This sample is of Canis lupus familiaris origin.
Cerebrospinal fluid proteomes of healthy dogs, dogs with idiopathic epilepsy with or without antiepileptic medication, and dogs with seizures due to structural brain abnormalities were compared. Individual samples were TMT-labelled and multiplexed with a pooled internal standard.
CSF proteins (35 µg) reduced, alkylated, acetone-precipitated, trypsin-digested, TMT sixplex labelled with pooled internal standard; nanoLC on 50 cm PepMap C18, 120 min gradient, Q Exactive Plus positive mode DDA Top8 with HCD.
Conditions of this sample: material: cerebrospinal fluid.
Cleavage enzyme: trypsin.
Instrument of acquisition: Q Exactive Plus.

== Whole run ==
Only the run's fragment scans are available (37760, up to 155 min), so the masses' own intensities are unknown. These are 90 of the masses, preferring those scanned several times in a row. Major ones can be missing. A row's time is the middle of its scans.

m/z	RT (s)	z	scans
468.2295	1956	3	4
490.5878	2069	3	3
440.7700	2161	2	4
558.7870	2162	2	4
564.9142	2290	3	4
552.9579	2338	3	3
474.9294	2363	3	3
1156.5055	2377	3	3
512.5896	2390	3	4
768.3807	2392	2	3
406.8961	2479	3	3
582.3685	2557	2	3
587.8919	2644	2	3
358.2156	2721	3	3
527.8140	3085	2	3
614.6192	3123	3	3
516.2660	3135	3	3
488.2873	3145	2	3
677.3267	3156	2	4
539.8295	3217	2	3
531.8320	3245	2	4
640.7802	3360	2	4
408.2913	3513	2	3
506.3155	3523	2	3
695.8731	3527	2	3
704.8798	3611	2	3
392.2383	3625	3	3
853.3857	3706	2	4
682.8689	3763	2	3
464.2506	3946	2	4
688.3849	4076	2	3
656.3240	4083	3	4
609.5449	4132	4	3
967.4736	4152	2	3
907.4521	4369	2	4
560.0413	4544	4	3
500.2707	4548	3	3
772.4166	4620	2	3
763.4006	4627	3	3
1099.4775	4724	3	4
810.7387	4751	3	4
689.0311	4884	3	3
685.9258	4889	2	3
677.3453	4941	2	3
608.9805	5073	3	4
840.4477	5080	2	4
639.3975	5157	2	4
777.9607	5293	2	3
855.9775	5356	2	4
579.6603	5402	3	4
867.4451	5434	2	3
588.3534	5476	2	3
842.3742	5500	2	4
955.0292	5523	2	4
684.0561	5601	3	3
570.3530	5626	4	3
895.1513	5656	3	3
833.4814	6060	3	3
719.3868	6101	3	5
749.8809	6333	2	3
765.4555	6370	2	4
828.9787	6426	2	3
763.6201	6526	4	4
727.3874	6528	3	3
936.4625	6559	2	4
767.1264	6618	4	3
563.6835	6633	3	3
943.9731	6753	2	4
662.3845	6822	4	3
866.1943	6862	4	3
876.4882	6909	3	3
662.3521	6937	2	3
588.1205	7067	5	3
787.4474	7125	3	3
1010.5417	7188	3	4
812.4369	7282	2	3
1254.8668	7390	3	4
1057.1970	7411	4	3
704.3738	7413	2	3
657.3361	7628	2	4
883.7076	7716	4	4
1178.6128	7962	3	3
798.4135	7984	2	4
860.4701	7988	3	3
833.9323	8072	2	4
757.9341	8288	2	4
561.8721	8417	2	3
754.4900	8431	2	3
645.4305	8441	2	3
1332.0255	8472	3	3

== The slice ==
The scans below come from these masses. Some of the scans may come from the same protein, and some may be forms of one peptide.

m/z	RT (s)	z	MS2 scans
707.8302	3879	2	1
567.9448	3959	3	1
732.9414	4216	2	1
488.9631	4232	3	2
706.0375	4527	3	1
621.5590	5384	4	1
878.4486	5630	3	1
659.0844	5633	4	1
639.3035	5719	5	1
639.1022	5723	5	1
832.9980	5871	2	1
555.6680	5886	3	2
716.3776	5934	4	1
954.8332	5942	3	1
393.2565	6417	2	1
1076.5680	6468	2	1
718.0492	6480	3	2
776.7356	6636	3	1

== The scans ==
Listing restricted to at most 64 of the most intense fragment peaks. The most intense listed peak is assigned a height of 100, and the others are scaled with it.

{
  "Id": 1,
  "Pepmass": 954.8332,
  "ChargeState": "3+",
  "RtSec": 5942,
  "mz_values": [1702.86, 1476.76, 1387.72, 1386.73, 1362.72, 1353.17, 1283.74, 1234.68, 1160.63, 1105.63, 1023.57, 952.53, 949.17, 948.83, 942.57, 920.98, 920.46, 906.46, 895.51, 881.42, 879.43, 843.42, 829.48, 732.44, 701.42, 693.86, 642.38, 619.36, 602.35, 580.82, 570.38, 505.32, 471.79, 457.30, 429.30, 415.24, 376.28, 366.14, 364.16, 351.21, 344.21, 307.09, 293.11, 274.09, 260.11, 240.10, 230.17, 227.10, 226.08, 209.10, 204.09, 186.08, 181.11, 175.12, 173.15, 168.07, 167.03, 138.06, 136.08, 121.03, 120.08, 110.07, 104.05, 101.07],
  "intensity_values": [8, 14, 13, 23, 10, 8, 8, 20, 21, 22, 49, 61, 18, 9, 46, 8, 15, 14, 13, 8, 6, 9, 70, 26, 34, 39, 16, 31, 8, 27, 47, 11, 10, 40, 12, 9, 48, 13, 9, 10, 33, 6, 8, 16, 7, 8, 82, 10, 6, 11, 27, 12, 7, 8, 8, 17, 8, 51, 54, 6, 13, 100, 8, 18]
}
Assigned peaks:
  376.28 y1+
  505.32 y2+
  619.36 y3+
  732.44 y4+
  895.51 y5+
  952.53 y6+
  1023.57 y7+
  1160.63 y8+
  580.82 y8++
  1386.73 y10+
  693.86 y10++
  344.21 b1+
  457.30 b2+
  570.38 b3+
  701.42 b4+
  829.48 b5+
  942.57 b6+
  1105.63 b7+
  1234.68 b8+
  1362.72 b9+
  1702.86 b12+
  920.46 b13++
  429.30 a2+
  948.83 p-H2O+++
  949.17 p-NH3+++
  181.11 int. HA-CO
  209.10 int. HA
  227.10 int. PE
  260.11 int. MQ
  293.11 int. YE
  364.16 int. PEH
  101.07 immonium Q
  104.05 immonium M
  110.07 immonium H
  136.08 immonium Y
  230.17 cleaved tag
Likeliest peptide: [TMT6plex]-NILMQLYEQNPEHAGYLNEK[TMT6plex] [99%]
Source protein: SPARC (SPARCL1, A0A8P0PH25)

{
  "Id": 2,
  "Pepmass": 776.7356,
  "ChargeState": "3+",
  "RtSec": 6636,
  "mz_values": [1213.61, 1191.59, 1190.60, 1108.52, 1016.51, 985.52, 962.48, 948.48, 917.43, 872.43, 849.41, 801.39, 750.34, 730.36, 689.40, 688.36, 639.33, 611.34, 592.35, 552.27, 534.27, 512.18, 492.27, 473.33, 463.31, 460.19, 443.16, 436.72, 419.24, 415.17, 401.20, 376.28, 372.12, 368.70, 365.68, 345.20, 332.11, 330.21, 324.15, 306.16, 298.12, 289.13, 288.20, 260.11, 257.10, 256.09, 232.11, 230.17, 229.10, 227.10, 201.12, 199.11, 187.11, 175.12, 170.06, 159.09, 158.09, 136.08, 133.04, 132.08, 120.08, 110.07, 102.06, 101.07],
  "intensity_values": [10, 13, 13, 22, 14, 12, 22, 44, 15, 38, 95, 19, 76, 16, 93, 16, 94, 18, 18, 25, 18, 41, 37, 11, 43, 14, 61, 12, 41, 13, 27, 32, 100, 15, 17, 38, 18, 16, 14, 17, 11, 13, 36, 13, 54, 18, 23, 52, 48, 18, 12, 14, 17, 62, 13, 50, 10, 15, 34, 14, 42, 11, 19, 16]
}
Assigned peaks:
  175.12 y1+
  288.20 y2+
  688.36 y6+
  917.43 y8+
  730.36 b4+
  801.39 b5+
  872.43 b6+
  985.52 b7+
  1213.61 b9+
  158.09 y1-NH3+
  101.07 immonium Q
  102.06 immonium E
  230.17 cleaved tag
Likeliest peptide: [TMT6plex]-DQQEAALLDVVNDGVEDLR [99%]
Source protein: Glutathione S-transferase (A0A8C0NVB3)

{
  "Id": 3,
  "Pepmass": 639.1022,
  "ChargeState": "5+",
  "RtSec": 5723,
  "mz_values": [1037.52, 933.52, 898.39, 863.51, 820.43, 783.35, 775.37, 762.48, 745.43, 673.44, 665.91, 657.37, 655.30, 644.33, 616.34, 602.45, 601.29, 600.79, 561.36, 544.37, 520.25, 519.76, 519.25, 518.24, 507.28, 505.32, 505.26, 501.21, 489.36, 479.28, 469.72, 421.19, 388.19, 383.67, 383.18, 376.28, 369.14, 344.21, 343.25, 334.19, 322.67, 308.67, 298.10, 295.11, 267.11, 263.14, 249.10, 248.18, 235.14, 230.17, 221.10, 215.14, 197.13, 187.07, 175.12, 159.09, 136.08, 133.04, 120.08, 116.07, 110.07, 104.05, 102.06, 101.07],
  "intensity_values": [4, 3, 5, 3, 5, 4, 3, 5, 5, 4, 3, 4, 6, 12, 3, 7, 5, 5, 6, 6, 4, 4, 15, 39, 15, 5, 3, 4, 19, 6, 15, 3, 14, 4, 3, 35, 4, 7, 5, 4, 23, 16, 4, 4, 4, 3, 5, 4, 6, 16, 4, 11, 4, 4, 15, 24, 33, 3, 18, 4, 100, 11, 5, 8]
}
Assigned peaks:
  175.12 y1+
  421.19 y3+
  518.24 y4+
  655.30 y5+
  783.35 y6+
  898.39 y7+
  344.21 b1+
  507.28 b2+
  644.33 b3+
  322.67 b3++
  775.37 b4+
  388.19 b4++
  469.72 b5++
  600.79 b7++
  501.21 y4-NH3+
  383.18 y6-H2O++
  383.67 y6-NH3++
  479.28 a2+
  616.34 a3+
  187.07 int. GE
  197.13 int. PV
  235.14 int. YV-CO
  263.14 int. YV
  267.11 int. MY-CO
  295.11 int. MY
  334.19 int. PVH
  101.07 immonium Q
  102.06 immonium E
  104.05 immonium M
  110.07 immonium H
  120.08 immonium F
  136.08 immonium Y
  159.09 immonium W
  230.17 cleaved tag
  601.29 b7++ 13C
Likeliest peptide: [TMT6plex]-NYHMYVYPVHWQFGELDQHPMDR [99%]
Source protein: SPARC (SPARCL1, A0A8P0PH25)

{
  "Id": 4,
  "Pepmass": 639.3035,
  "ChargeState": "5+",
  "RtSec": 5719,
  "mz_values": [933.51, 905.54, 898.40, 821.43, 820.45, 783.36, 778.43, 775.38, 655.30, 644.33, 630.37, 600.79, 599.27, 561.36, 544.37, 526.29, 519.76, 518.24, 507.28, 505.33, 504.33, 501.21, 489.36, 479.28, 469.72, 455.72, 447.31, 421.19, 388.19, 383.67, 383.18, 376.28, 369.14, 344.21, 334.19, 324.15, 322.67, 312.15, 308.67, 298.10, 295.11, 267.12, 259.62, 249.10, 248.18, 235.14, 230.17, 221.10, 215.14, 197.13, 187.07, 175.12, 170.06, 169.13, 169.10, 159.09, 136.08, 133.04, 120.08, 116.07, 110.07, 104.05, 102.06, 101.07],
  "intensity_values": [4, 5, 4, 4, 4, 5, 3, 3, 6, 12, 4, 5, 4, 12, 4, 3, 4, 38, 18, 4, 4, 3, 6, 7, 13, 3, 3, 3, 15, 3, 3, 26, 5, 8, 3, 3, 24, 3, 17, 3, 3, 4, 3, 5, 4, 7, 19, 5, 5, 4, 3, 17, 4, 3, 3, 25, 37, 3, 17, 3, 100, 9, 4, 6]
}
Assigned peaks:
  175.12 y1+
  421.19 y3+
  518.24 y4+
  259.62 y4++
  655.30 y5+
  783.36 y6+
  599.27 y10++
  344.21 b1+
  507.28 b2+
  644.33 b3+
  322.67 b3++
  775.38 b4+
  388.19 b4++
  469.72 b5++
  600.79 b7++
  501.21 y4-NH3+
  383.18 y6-H2O++
  383.67 y6-NH3++
  479.28 a2+
  169.13 int. PV-CO
  187.07 int. GE
  197.13 int. PV
  267.12 int. MY-CO
  295.11 int. MY
  324.15 int. HW
  334.19 int. PVH
  101.07 immonium Q
  102.06 immonium E
  104.05 immonium M
  110.07 immonium H
  120.08 immonium F
  136.08 immonium Y
  159.09 immonium W
  230.17 cleaved tag
Likeliest peptide: [TMT6plex]-NYHMYVYPVHWQFGELDQHPMDR selected as M+1 [99%]
Source protein: SPARC (SPARCL1, A0A8P0PH25)

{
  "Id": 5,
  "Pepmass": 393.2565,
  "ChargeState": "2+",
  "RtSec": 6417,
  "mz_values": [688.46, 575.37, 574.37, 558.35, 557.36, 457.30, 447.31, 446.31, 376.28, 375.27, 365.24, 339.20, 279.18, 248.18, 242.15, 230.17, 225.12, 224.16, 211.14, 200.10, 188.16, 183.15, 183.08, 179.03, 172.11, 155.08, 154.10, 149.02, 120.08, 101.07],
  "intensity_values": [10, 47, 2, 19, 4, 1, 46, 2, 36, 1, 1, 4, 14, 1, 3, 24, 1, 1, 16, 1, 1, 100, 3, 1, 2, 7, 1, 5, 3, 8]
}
Assigned peaks: -
Likeliest peptide: no confident match

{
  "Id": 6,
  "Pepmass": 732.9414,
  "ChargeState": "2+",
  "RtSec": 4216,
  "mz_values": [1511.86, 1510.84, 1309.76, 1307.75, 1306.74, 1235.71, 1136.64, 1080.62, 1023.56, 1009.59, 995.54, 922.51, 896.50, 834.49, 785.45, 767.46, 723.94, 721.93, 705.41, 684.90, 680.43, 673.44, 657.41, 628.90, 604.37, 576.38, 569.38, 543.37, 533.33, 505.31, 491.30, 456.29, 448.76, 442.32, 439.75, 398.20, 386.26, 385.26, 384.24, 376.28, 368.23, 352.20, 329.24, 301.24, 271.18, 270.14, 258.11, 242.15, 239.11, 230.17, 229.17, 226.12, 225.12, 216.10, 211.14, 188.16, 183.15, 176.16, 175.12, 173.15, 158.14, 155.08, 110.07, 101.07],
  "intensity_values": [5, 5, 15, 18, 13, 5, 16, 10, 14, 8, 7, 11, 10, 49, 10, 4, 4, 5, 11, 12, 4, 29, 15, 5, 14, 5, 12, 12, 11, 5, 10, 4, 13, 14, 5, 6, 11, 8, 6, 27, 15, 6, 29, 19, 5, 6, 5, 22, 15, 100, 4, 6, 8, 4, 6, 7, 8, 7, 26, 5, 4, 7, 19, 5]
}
Assigned peaks:
  175.12 y1+
  385.26 y3+
  456.29 y4+
  569.38 y5+
  785.45 y7+
  922.51 y8+
  1023.56 y9+
  1136.64 y10+
  329.24 b1+
  442.32 b2+
  543.37 b3+
  680.43 b4+
  767.46 b5+
  384.24 b5++
  896.50 b6+
  448.76 b6++
  1009.59 b7+
  1080.62 b8+
  271.18 y2-NH3+
  368.23 y3-NH3+
  439.75 b6-H2O++
  301.24 a1+
  723.94 p-H2O++
  352.20 int. LTH
  110.07 immonium H
  230.17 cleaved tag
Likeliest peptide: [TMT6plex]-VLTHSELAPLR [99%]
Source protein: SPARC (SPARCL1, A0A8P0PH25)

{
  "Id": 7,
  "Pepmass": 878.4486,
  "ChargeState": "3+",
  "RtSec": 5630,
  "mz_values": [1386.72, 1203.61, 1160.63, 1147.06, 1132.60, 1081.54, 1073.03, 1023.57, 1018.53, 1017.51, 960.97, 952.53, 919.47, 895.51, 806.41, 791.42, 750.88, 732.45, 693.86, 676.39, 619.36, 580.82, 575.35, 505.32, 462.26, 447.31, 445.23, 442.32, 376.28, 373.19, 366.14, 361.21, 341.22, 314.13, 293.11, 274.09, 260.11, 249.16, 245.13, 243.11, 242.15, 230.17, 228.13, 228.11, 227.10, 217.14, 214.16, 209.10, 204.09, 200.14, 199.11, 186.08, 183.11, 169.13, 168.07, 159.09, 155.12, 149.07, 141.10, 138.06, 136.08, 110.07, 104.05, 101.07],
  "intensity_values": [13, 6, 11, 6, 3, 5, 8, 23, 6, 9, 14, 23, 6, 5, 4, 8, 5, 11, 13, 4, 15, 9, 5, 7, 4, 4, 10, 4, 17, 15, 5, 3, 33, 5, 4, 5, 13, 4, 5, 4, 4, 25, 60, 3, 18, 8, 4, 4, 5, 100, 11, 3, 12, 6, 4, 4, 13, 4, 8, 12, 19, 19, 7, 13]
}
Compared with scan 1, this peptide measures about 229.15 Da lighter. Recurring here: that scan's y4+, y5+, y6+, y7+, y8+, y8++, y10+ and y10++. Moved by the same mass: that scan's b3+ to 341.22.
Assigned peaks:
  376.28 y1+
  505.32 y2+
  619.36 y3+
  732.45 y4+
  895.51 y5+
  952.53 y6+
  1023.57 y7+
  1160.63 y8+
  580.82 y8++
  1386.72 y10+
  693.86 y10++
  750.88 y11++
  960.97 y14++
  1017.51 y15++
  1081.54 y16++
  1147.06 y17++
  1203.61 y18++
  228.13 b2+
  341.22 b3+
  806.41 y12-NH3++
  1073.03 y16-NH3++
  200.14 a2+
  199.11 int. PE-CO
  209.10 int. HA
  214.16 int. QL-CO
  217.14 int. LM-CO
  227.10 int. PE
  242.15 int. QL
  243.11 int. QN
  245.13 int. LM
  260.11 int. MQ
  293.11 int. YE
  373.19 int. LMQ
  101.07 immonium Q
  104.05 immonium M
  110.07 immonium H
  136.08 immonium Y
  230.17 cleaved tag
Likeliest peptide: NILMQLYEQNPEHAGYLNEK[TMT6plex] [99%]
Source protein: SPARC (SPARCL1, A0A8P0PH25)

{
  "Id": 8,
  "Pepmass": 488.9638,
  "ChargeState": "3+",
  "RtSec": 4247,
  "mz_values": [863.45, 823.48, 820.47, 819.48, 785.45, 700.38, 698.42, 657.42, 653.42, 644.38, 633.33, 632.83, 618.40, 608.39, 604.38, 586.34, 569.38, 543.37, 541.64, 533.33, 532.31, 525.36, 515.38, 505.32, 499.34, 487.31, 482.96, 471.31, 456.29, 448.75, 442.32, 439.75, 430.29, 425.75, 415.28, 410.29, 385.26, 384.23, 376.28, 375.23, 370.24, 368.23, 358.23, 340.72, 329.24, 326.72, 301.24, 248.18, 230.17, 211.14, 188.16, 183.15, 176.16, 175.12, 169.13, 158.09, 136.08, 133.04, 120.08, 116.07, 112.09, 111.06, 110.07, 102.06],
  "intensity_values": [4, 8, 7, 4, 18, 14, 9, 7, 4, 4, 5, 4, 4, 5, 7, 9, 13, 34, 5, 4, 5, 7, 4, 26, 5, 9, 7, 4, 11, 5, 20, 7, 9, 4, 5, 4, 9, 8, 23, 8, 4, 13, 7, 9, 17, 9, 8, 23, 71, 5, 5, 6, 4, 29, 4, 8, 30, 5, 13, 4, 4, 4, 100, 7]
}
Same neutral mass as scan 6, at another charge. The peaks in common include scan 6's b3+, b5++, b6++, y1+, y3+, y4+, y5+ and y7+.
Assigned peaks:
  175.12 y1+
  385.26 y3+
  456.29 y4+
  569.38 y5+
  698.42 y6+
  785.45 y7+
  329.24 b1+
  442.32 b2+
  543.37 b3+
  340.72 b4++
  384.23 b5++
  448.75 b6++
  158.09 y1-NH3+
  368.23 y3-NH3+
  525.36 b3-H2O+
  375.23 b5-H2O++
  439.75 b6-H2O++
  301.24 a1+
  515.38 a3+
  482.96 p-H2O+++
  183.15 int. PL-CO
  211.14 int. PL
  102.06 immonium E
  110.07 immonium H
  112.09 immonium R-NH3
  230.17 cleaved tag
Likeliest peptide: [TMT6plex]-VLTHSELAPLR [99%]
Source protein: SPARC (SPARCL1, A0A8P0PH25)

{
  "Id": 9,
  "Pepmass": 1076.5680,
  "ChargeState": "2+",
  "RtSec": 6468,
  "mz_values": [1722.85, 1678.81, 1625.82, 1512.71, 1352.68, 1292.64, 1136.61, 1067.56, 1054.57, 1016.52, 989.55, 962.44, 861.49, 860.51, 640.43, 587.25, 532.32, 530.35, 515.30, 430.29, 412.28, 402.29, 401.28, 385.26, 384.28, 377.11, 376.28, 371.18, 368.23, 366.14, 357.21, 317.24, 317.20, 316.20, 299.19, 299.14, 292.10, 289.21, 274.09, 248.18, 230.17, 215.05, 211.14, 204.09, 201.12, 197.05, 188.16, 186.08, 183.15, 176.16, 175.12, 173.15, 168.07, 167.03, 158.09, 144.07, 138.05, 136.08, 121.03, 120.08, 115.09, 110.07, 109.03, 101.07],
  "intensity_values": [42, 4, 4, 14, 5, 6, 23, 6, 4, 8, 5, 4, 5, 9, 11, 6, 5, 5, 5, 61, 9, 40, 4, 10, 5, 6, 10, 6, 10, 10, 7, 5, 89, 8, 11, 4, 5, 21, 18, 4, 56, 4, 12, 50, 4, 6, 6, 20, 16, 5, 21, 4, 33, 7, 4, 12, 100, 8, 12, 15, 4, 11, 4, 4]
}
Assigned peaks:
  175.12 y1+
  385.26 y3+
  532.32 y4+
  860.51 y7+
  989.55 y8+
  1136.61 y9+
  1352.68 y11+
  1512.71 y12+
  1625.82 y13+
  1722.85 y14+
  317.20 b1+
  430.29 b2+
  640.43 b4+
  1016.52 b7+
  1292.64 b9+
  158.09 y1-NH3+
  368.23 y3-NH3+
  515.30 y4-NH3+
  412.28 b2-H2O+
  289.21 a1+
  402.29 a2+
  1067.56 p-H2O++
  183.15 int. IP-CO
  201.12 int. VT
  211.14 int. IP
  371.18 int. PIC[Carbamidomethyl]
  377.11 int. C[Carbamidomethyl]TD
  587.25 int. PIC[Carbamidomethyl]TD
  101.07 immonium Q
  120.08 immonium F
  230.17 cleaved tag
Likeliest peptide: [TMT6plex]-SIPIC[Carbamidomethyl]TDFEVTQFPLR [99%]
Source protein: SPARC (SPARCL1, A0A8P0PH25)

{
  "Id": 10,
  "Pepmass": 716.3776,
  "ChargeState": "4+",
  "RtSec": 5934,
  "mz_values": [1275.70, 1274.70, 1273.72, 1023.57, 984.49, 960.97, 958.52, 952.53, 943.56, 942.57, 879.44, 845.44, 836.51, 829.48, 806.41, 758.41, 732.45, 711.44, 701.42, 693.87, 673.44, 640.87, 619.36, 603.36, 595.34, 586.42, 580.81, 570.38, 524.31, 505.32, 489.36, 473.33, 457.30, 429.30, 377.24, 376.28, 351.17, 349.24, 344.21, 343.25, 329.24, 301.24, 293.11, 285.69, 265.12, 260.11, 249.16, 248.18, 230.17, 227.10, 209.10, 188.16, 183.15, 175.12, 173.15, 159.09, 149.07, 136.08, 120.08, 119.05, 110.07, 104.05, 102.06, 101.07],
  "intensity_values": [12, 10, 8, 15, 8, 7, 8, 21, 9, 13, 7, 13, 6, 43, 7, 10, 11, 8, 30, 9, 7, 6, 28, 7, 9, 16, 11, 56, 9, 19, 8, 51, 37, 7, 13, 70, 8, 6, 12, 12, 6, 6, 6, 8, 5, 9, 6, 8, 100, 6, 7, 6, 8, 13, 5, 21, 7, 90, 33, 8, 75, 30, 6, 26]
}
Same neutral mass as scan 1, at another charge and at about the same time. Recurring here: scan 1's y1+, y2+, y3+, y4+, y6+, y7+, y8++ and y10++.
Assigned peaks:
  376.28 y1+
  505.32 y2+
  619.36 y3+
  732.45 y4+
  952.53 y6+
  1023.57 y7+
  580.81 y8++
  693.87 y10++
  879.44 y13++
  960.97 y14++
  344.21 b1+
  457.30 b2+
  570.38 b3+
  701.42 b4+
  829.48 b5+
  942.57 b6+
  984.49 b15++
  806.41 y12-NH3++
  429.30 a2+
  209.10 int. HA
  227.10 int. PE
  260.11 int. MQ
  265.12 int. YE-CO
  293.11 int. YE
  101.07 immonium Q
  102.06 immonium E
  104.05 immonium M
  110.07 immonium H
  136.08 immonium Y
  230.17 cleaved tag
Likeliest peptide: [TMT6plex]-NILMQLYEQNPEHAGYLNEK[TMT6plex] [99%]
Source protein: SPARC (SPARCL1, A0A8P0PH25)

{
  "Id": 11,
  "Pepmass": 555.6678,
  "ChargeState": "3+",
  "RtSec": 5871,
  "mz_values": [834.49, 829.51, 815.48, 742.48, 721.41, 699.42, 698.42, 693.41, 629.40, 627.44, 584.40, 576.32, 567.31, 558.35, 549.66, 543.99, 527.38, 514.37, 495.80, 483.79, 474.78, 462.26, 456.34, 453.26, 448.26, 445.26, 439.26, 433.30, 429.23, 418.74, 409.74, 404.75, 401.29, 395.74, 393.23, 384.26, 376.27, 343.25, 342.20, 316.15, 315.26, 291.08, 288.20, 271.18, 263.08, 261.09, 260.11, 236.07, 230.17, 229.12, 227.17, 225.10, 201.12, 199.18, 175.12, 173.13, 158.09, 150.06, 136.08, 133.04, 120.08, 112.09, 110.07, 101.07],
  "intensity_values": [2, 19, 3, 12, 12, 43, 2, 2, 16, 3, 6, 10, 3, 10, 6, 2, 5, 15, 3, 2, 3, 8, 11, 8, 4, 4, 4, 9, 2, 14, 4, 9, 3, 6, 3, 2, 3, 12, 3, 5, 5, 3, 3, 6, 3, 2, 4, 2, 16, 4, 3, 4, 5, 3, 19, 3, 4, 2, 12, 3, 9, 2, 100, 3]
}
Assigned peaks:
  175.12 y1+
  288.20 y2+
  401.29 y3+
  514.37 y4+
  629.40 y5+
  742.48 y6+
  829.51 y7+
  483.79 y8++
  343.25 b1+
  456.34 b2+
  527.38 b3+
  584.40 b4+
  699.42 b5+
  418.74 b6++
  462.26 b7++
  576.32 b9++
  158.09 y1-NH3+
  271.18 y2-NH3+
  384.26 y3-NH3+
  474.78 y8-H2O++
  409.74 b6-H2O++
  453.26 b7-H2O++
  567.31 b9-H2O++
  315.26 a1+
  549.66 p-H2O+++
  173.13 int. SI-CO
  199.18 int. LL-CO
  201.12 int. SI
  225.10 int. HS
  227.17 int. LL
  229.12 int. ID
  316.15 int. SID
  342.20 int. IDL
  429.23 int. SIDL
  110.07 immonium H
  112.09 immonium R-NH3
  230.17 cleaved tag
Likeliest peptide: [TMT6plex]-LLAGDHSIDLLLR [99%]
Source protein: SPARC (SPARCL1, A0A8P0PH25)

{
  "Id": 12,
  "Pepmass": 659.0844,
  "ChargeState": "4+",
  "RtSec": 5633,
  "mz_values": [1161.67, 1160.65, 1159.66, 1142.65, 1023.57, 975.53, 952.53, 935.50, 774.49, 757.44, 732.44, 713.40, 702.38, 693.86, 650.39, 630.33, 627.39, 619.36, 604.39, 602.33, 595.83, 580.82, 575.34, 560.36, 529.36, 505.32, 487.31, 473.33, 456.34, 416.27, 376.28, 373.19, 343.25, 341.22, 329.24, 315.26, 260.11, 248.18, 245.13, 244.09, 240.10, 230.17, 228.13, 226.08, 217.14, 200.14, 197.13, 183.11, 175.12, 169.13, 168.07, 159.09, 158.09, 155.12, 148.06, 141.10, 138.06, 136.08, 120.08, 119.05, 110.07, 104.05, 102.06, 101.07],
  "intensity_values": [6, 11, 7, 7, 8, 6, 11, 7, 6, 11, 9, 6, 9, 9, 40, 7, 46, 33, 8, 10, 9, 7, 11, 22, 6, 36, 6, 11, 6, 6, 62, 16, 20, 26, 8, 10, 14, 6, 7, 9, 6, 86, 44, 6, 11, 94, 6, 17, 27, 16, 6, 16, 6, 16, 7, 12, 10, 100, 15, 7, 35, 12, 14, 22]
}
The same neutral mass as scan 7, in a different charge state and at about the same time. Recurring here: scan 7's y1+, y2+, y3+, y4+, y6+, y7+, y8++ and y10++.
Assigned peaks:
  376.28 y1+
  505.32 y2+
  619.36 y3+
  732.44 y4+
  952.53 y6+
  1023.57 y7+
  580.82 y8++
  693.86 y10++
  228.13 b2+
  341.22 b3+
  713.40 b6+
  487.31 y2-H2O+
  602.33 y3-NH3+
  935.50 y6-NH3+
  200.14 a2+
  217.14 int. LM-CO
  226.08 int. NE-H2O
  244.09 int. NE
  245.13 int. LM
  260.11 int. MQ
  373.19 int. LMQ
  101.07 immonium Q
  102.06 immonium E
  104.05 immonium M
  110.07 immonium H
  136.08 immonium Y
  230.17 cleaved tag
Likeliest peptide: NILMQLYEQNPEHAGYLNEK[TMT6plex] [99%]
Source protein: SPARC (SPARCL1, A0A8P0PH25)

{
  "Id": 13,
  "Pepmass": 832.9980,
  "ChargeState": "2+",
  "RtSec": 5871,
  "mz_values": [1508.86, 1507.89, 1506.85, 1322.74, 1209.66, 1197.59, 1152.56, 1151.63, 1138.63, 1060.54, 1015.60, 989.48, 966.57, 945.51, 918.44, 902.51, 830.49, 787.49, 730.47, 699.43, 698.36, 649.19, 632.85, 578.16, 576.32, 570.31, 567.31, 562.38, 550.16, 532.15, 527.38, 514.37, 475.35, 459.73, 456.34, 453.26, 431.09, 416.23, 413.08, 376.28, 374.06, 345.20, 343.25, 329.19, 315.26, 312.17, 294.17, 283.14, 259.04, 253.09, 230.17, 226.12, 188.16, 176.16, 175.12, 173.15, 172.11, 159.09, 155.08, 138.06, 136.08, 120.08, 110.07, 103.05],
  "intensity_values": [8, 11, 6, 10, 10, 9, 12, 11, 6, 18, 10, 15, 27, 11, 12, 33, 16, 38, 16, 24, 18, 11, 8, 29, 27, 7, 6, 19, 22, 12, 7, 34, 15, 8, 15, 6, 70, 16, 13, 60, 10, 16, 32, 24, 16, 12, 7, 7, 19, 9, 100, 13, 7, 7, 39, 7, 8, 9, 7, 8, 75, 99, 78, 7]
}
The same neutral mass as scan 11, at another charge and at about the same time. The peaks in common include scan 11's b1+, b2+, b3+, b5+, b9++, y1+ and y4+.
Assigned peaks:
  175.12 y1+
  514.37 y4+
  966.57 y8+
  1138.63 y10+
  1209.66 y11+
  1322.74 y12+
  343.25 b1+
  456.34 b2+
  527.38 b3+
  699.43 b5+
  1151.63 b9+
  576.32 b9++
  632.85 b10++
  453.26 b7-H2O++
  567.31 b9-H2O++
  315.26 a1+
  110.07 immonium H
  230.17 cleaved tag
Likeliest peptide: [TMT6plex]-LLAGDHSIDLLLR [99%]
Source protein: SPARC (SPARCL1, A0A8P0PH25)

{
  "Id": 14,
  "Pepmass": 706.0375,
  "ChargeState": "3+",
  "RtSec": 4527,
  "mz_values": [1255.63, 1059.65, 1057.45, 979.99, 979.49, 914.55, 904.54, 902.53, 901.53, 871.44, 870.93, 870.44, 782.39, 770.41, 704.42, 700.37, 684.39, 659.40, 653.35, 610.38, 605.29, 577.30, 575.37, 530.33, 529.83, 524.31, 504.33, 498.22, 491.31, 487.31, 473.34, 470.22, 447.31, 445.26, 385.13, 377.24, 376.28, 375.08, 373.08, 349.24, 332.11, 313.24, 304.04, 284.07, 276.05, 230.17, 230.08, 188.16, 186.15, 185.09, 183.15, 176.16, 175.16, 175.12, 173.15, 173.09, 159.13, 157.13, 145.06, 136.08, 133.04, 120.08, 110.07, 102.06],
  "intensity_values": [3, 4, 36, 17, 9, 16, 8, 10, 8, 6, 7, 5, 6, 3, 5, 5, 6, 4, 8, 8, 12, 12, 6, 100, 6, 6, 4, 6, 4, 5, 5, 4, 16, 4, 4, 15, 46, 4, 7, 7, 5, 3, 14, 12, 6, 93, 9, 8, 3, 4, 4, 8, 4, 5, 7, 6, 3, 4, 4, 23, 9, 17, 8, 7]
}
Assigned peaks:
  376.28 y1+
  491.31 y2+
  1059.65 y5+
  530.33 y5++
  870.44 y10++
  377.24 b1+
  524.31 b2+
  653.35 b3+
  782.39 b4+
  1057.45 b6+
  870.93 b10++
  349.24 a1+
  700.37 p-NH3+++
  684.39 int. DPNK[TMT6plex]
  102.06 immonium E
  120.08 immonium F
  133.04 immonium C(cam)
  230.17 cleaved tag
Likeliest peptide: [TMT6plex]-FFEEC[Carbamidomethyl]DPNK[TMT6plex]DK[TMT6plex] [99%]
Source protein: SPARC (SPARCL1, A0A8P0PH25)

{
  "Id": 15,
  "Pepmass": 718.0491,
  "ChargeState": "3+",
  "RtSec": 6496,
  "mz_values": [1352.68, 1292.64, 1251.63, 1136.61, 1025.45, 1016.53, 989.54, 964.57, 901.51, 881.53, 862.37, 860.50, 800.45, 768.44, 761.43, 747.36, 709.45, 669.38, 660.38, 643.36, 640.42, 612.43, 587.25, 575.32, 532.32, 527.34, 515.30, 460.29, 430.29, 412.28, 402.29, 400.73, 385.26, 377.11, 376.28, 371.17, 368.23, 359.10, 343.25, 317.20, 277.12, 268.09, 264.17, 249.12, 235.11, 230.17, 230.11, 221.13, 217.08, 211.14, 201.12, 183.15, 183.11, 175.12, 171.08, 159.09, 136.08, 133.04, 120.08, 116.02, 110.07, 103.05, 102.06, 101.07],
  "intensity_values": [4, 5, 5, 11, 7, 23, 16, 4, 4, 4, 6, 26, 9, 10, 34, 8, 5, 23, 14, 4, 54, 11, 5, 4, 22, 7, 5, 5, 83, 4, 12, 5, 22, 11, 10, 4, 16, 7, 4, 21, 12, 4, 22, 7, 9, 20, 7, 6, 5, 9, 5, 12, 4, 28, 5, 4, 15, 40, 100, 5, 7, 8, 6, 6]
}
Same neutral mass as scan 9, in a different charge state and at about the same time. The peaks in common include that scan's b9+, y1+, y3+, y4+, y7+, y8+, y9+ and y11+.
Assigned peaks:
  175.12 y1+
  385.26 y3+
  532.32 y4+
  660.38 y5+
  761.43 y6+
  860.50 y7+
  989.54 y8+
  1136.61 y9+
  1251.63 y10+
  1352.68 y11+
  317.20 b1+
  430.29 b2+
  527.34 b3+
  640.42 b4+
  800.45 b5+
  901.51 b6+
  1016.53 b7+
  1292.64 b9+
  368.23 y3-NH3+
  515.30 y4-NH3+
  643.36 y5-NH3+
  412.28 b2-H2O+
  402.29 a2+
  612.43 a4+
  183.11 int. VT-H2O
  183.15 int. IP-CO
  201.12 int. VT
  211.14 int. IP
  217.08 int. TD
  230.11 int. TQ
  249.12 int. FE-CO
  277.12 int. FE
  359.10 int. C[Carbamidomethyl]TD-H2O
  371.17 int. PIC[Carbamidomethyl]
  377.11 int. C[Carbamidomethyl]TD
  587.25 int. PIC[Carbamidomethyl]TD
  101.07 immonium Q
  102.06 immonium E
  120.08 immonium F
  133.04 immonium C(cam)
  230.17 cleaved tag
Likeliest peptide: [TMT6plex]-SIPIC[Carbamidomethyl]TDFEVTQFPLR [99%]
Source protein: SPARC (SPARCL1, A0A8P0PH25)

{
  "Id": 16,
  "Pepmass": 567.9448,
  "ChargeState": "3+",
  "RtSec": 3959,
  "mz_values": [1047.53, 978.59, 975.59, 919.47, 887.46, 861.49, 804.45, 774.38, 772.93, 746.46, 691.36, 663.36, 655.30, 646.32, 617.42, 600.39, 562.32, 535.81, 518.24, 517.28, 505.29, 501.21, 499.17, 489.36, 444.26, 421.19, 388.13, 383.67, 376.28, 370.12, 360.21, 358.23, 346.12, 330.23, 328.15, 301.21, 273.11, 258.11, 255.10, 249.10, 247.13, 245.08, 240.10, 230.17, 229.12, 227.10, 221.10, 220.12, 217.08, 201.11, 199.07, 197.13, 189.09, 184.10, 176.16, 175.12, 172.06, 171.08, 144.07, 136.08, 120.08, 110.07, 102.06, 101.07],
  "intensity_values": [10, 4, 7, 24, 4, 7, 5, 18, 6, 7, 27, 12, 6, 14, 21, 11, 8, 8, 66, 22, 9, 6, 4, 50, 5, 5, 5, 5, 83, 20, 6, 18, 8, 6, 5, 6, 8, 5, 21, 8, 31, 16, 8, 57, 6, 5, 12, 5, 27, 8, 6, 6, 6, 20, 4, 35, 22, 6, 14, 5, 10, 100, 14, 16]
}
Against scan 3, the neutral mass is about 1489.66 Da lighter. The peaks in common include scan 3's y1+, y3+, y4+ and y5+.
Assigned peaks:
  175.12 y1+
  421.19 y3+
  518.24 y4+
  655.30 y5+
  328.15 y5++
  358.23 b1+
  505.29 b2+
  691.36 b4+
  804.45 b5+
  919.47 b6+
  1047.53 b7+
  501.21 y4-NH3+
  383.67 y6-NH3++
  330.23 a1+
  101.07 immonium Q
  102.06 immonium E
  110.07 immonium H
  120.08 immonium F
  230.17 cleaved tag
Likeliest peptide: [TMT6plex]-QFGELDQHPMDR [99%]
Source protein: SPARC (SPARCL1, A0A8P0PH25)

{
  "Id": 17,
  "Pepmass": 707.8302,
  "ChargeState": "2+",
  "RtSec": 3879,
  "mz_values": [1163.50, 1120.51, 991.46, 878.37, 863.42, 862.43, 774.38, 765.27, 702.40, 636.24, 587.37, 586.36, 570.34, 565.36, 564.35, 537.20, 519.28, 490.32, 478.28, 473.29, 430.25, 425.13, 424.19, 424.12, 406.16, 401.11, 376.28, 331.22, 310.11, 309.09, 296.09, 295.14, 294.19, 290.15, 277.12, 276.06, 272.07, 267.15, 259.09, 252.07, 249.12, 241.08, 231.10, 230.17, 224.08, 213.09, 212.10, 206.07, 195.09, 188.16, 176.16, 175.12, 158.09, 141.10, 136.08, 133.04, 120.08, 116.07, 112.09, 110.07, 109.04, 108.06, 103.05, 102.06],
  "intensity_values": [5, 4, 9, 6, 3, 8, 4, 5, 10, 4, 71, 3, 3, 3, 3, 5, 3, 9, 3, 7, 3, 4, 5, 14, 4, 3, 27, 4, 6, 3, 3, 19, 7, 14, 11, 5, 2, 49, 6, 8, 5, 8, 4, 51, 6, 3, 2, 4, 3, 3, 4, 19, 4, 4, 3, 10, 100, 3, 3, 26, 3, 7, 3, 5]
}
Assigned peaks:
  376.28 y1+
  490.32 y2+
  587.37 y3+
  702.40 y4+
  862.43 y5+
  991.46 y6+
  1120.51 y7+
  295.14 b2+
  424.19 b3+
  473.29 y2-NH3+
  570.34 y3-NH3+
  267.15 a2+
  212.10 int. PN
  213.09 int. DP
  231.10 int. EE-CO
  241.08 int. EE-H2O
  249.12 int. FE-CO
  259.09 int. EE
  276.06 int. C[Carbamidomethyl]D
  277.12 int. FE
  406.16 int. FEE
  102.06 immonium E
  120.08 immonium F
  133.04 immonium C(cam)
  230.17 cleaved tag
Likeliest peptide: FFEEC[Carbamidomethyl]DPNK[TMT6plex] [99%]
Source protein: SPARC (SPARCL1, A0A8P0PH25)

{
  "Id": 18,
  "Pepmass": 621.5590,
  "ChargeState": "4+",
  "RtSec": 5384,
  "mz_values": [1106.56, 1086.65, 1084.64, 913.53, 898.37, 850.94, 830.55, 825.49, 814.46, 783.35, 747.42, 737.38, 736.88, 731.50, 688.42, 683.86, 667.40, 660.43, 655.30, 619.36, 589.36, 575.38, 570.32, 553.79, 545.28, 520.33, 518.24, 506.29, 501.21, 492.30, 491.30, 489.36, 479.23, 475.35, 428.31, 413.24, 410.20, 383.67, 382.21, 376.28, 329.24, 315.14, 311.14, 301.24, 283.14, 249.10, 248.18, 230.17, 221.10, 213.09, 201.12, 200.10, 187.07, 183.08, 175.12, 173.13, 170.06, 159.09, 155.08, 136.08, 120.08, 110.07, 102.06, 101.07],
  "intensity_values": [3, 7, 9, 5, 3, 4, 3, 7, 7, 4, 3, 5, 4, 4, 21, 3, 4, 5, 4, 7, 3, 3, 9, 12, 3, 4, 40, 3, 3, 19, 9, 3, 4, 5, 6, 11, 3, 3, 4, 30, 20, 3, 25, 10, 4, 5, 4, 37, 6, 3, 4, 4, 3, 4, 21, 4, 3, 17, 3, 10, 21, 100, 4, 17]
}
Against scan 3, the neutral mass is about 708.27 Da lighter. Recurring here: scan 3's y1+, y4+ and y5+.
Assigned peaks:
  175.12 y1+
  518.24 y4+
  655.30 y5+
  329.24 b1+
  492.30 b2+
  589.36 b3+
  688.42 b4+
  825.49 b5+
  413.24 b5++
  506.29 b6++
  570.32 b7++
  736.88 b10++
  850.94 b12++
  501.21 y4-NH3+
  383.67 y6-NH3++
  301.24 a1+
  660.43 a4+
  187.07 int. GE
  315.14 int. WQ
  101.07 immonium Q
  102.06 immonium E
  110.07 immonium H
  120.08 immonium F
  136.08 immonium Y
  159.09 immonium W
  230.17 cleaved tag
  737.38 b10++ 13C
Likeliest peptide: [TMT6plex]-VYPVHWQFGELDQHPMDR [99%]
Source protein: SPARC (SPARCL1, A0A8P0PH25)

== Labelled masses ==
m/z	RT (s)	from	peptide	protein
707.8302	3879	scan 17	FFEEC[Carbamidomethyl]DPNK[TMT6plex]	SPARCL1
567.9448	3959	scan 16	[TMT6plex]-QFGELDQHPMDR	SPARCL1
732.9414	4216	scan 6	[TMT6plex]-VLTHSELAPLR	SPARCL1
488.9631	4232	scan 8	[TMT6plex]-VLTHSELAPLR	SPARCL1
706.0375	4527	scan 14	[TMT6plex]-FFEEC[Carbamidomethyl]DPNK[TMT6plex]DK[TMT6plex]	SPARCL1
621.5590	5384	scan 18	[TMT6plex]-VYPVHWQFGELDQHPMDR	SPARCL1
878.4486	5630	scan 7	NILMQLYEQNPEHAGYLNEK[TMT6plex]	SPARCL1
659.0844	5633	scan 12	NILMQLYEQNPEHAGYLNEK[TMT6plex]	SPARCL1
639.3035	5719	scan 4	[TMT6plex]-NYHMYVYPVHWQFGELDQHPMDR selected as M+1	SPARCL1
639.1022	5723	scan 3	[TMT6plex]-NYHMYVYPVHWQFGELDQHPMDR	SPARCL1
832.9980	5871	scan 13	[TMT6plex]-LLAGDHSIDLLLR	SPARCL1
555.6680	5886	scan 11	[TMT6plex]-LLAGDHSIDLLLR	SPARCL1
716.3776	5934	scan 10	[TMT6plex]-NILMQLYEQNPEHAGYLNEK[TMT6plex]	SPARCL1
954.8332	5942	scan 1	[TMT6plex]-NILMQLYEQNPEHAGYLNEK[TMT6plex]	SPARCL1
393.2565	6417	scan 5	unknown	-
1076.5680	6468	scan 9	[TMT6plex]-SIPIC[Carbamidomethyl]TDFEVTQFPLR	SPARCL1
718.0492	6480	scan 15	[TMT6plex]-SIPIC[Carbamidomethyl]TDFEVTQFPLR	SPARCL1
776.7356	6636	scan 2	[TMT6plex]-DQQEAALLDVVNDGVEDLR	Glutathione S-transferase (A0A8C0NVB3)

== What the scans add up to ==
- Scans 1, 3, 4, 6, 7, 8, 9, 10, 11, 12, 13, 14, 15, 16, 17 and 18: 9 peptides of SPARC (SPARCL1, A0A8P0PH25). These scans cover residues 529-544, 551-570, 585-597, 602-635 and 648-658 of its 682 residues.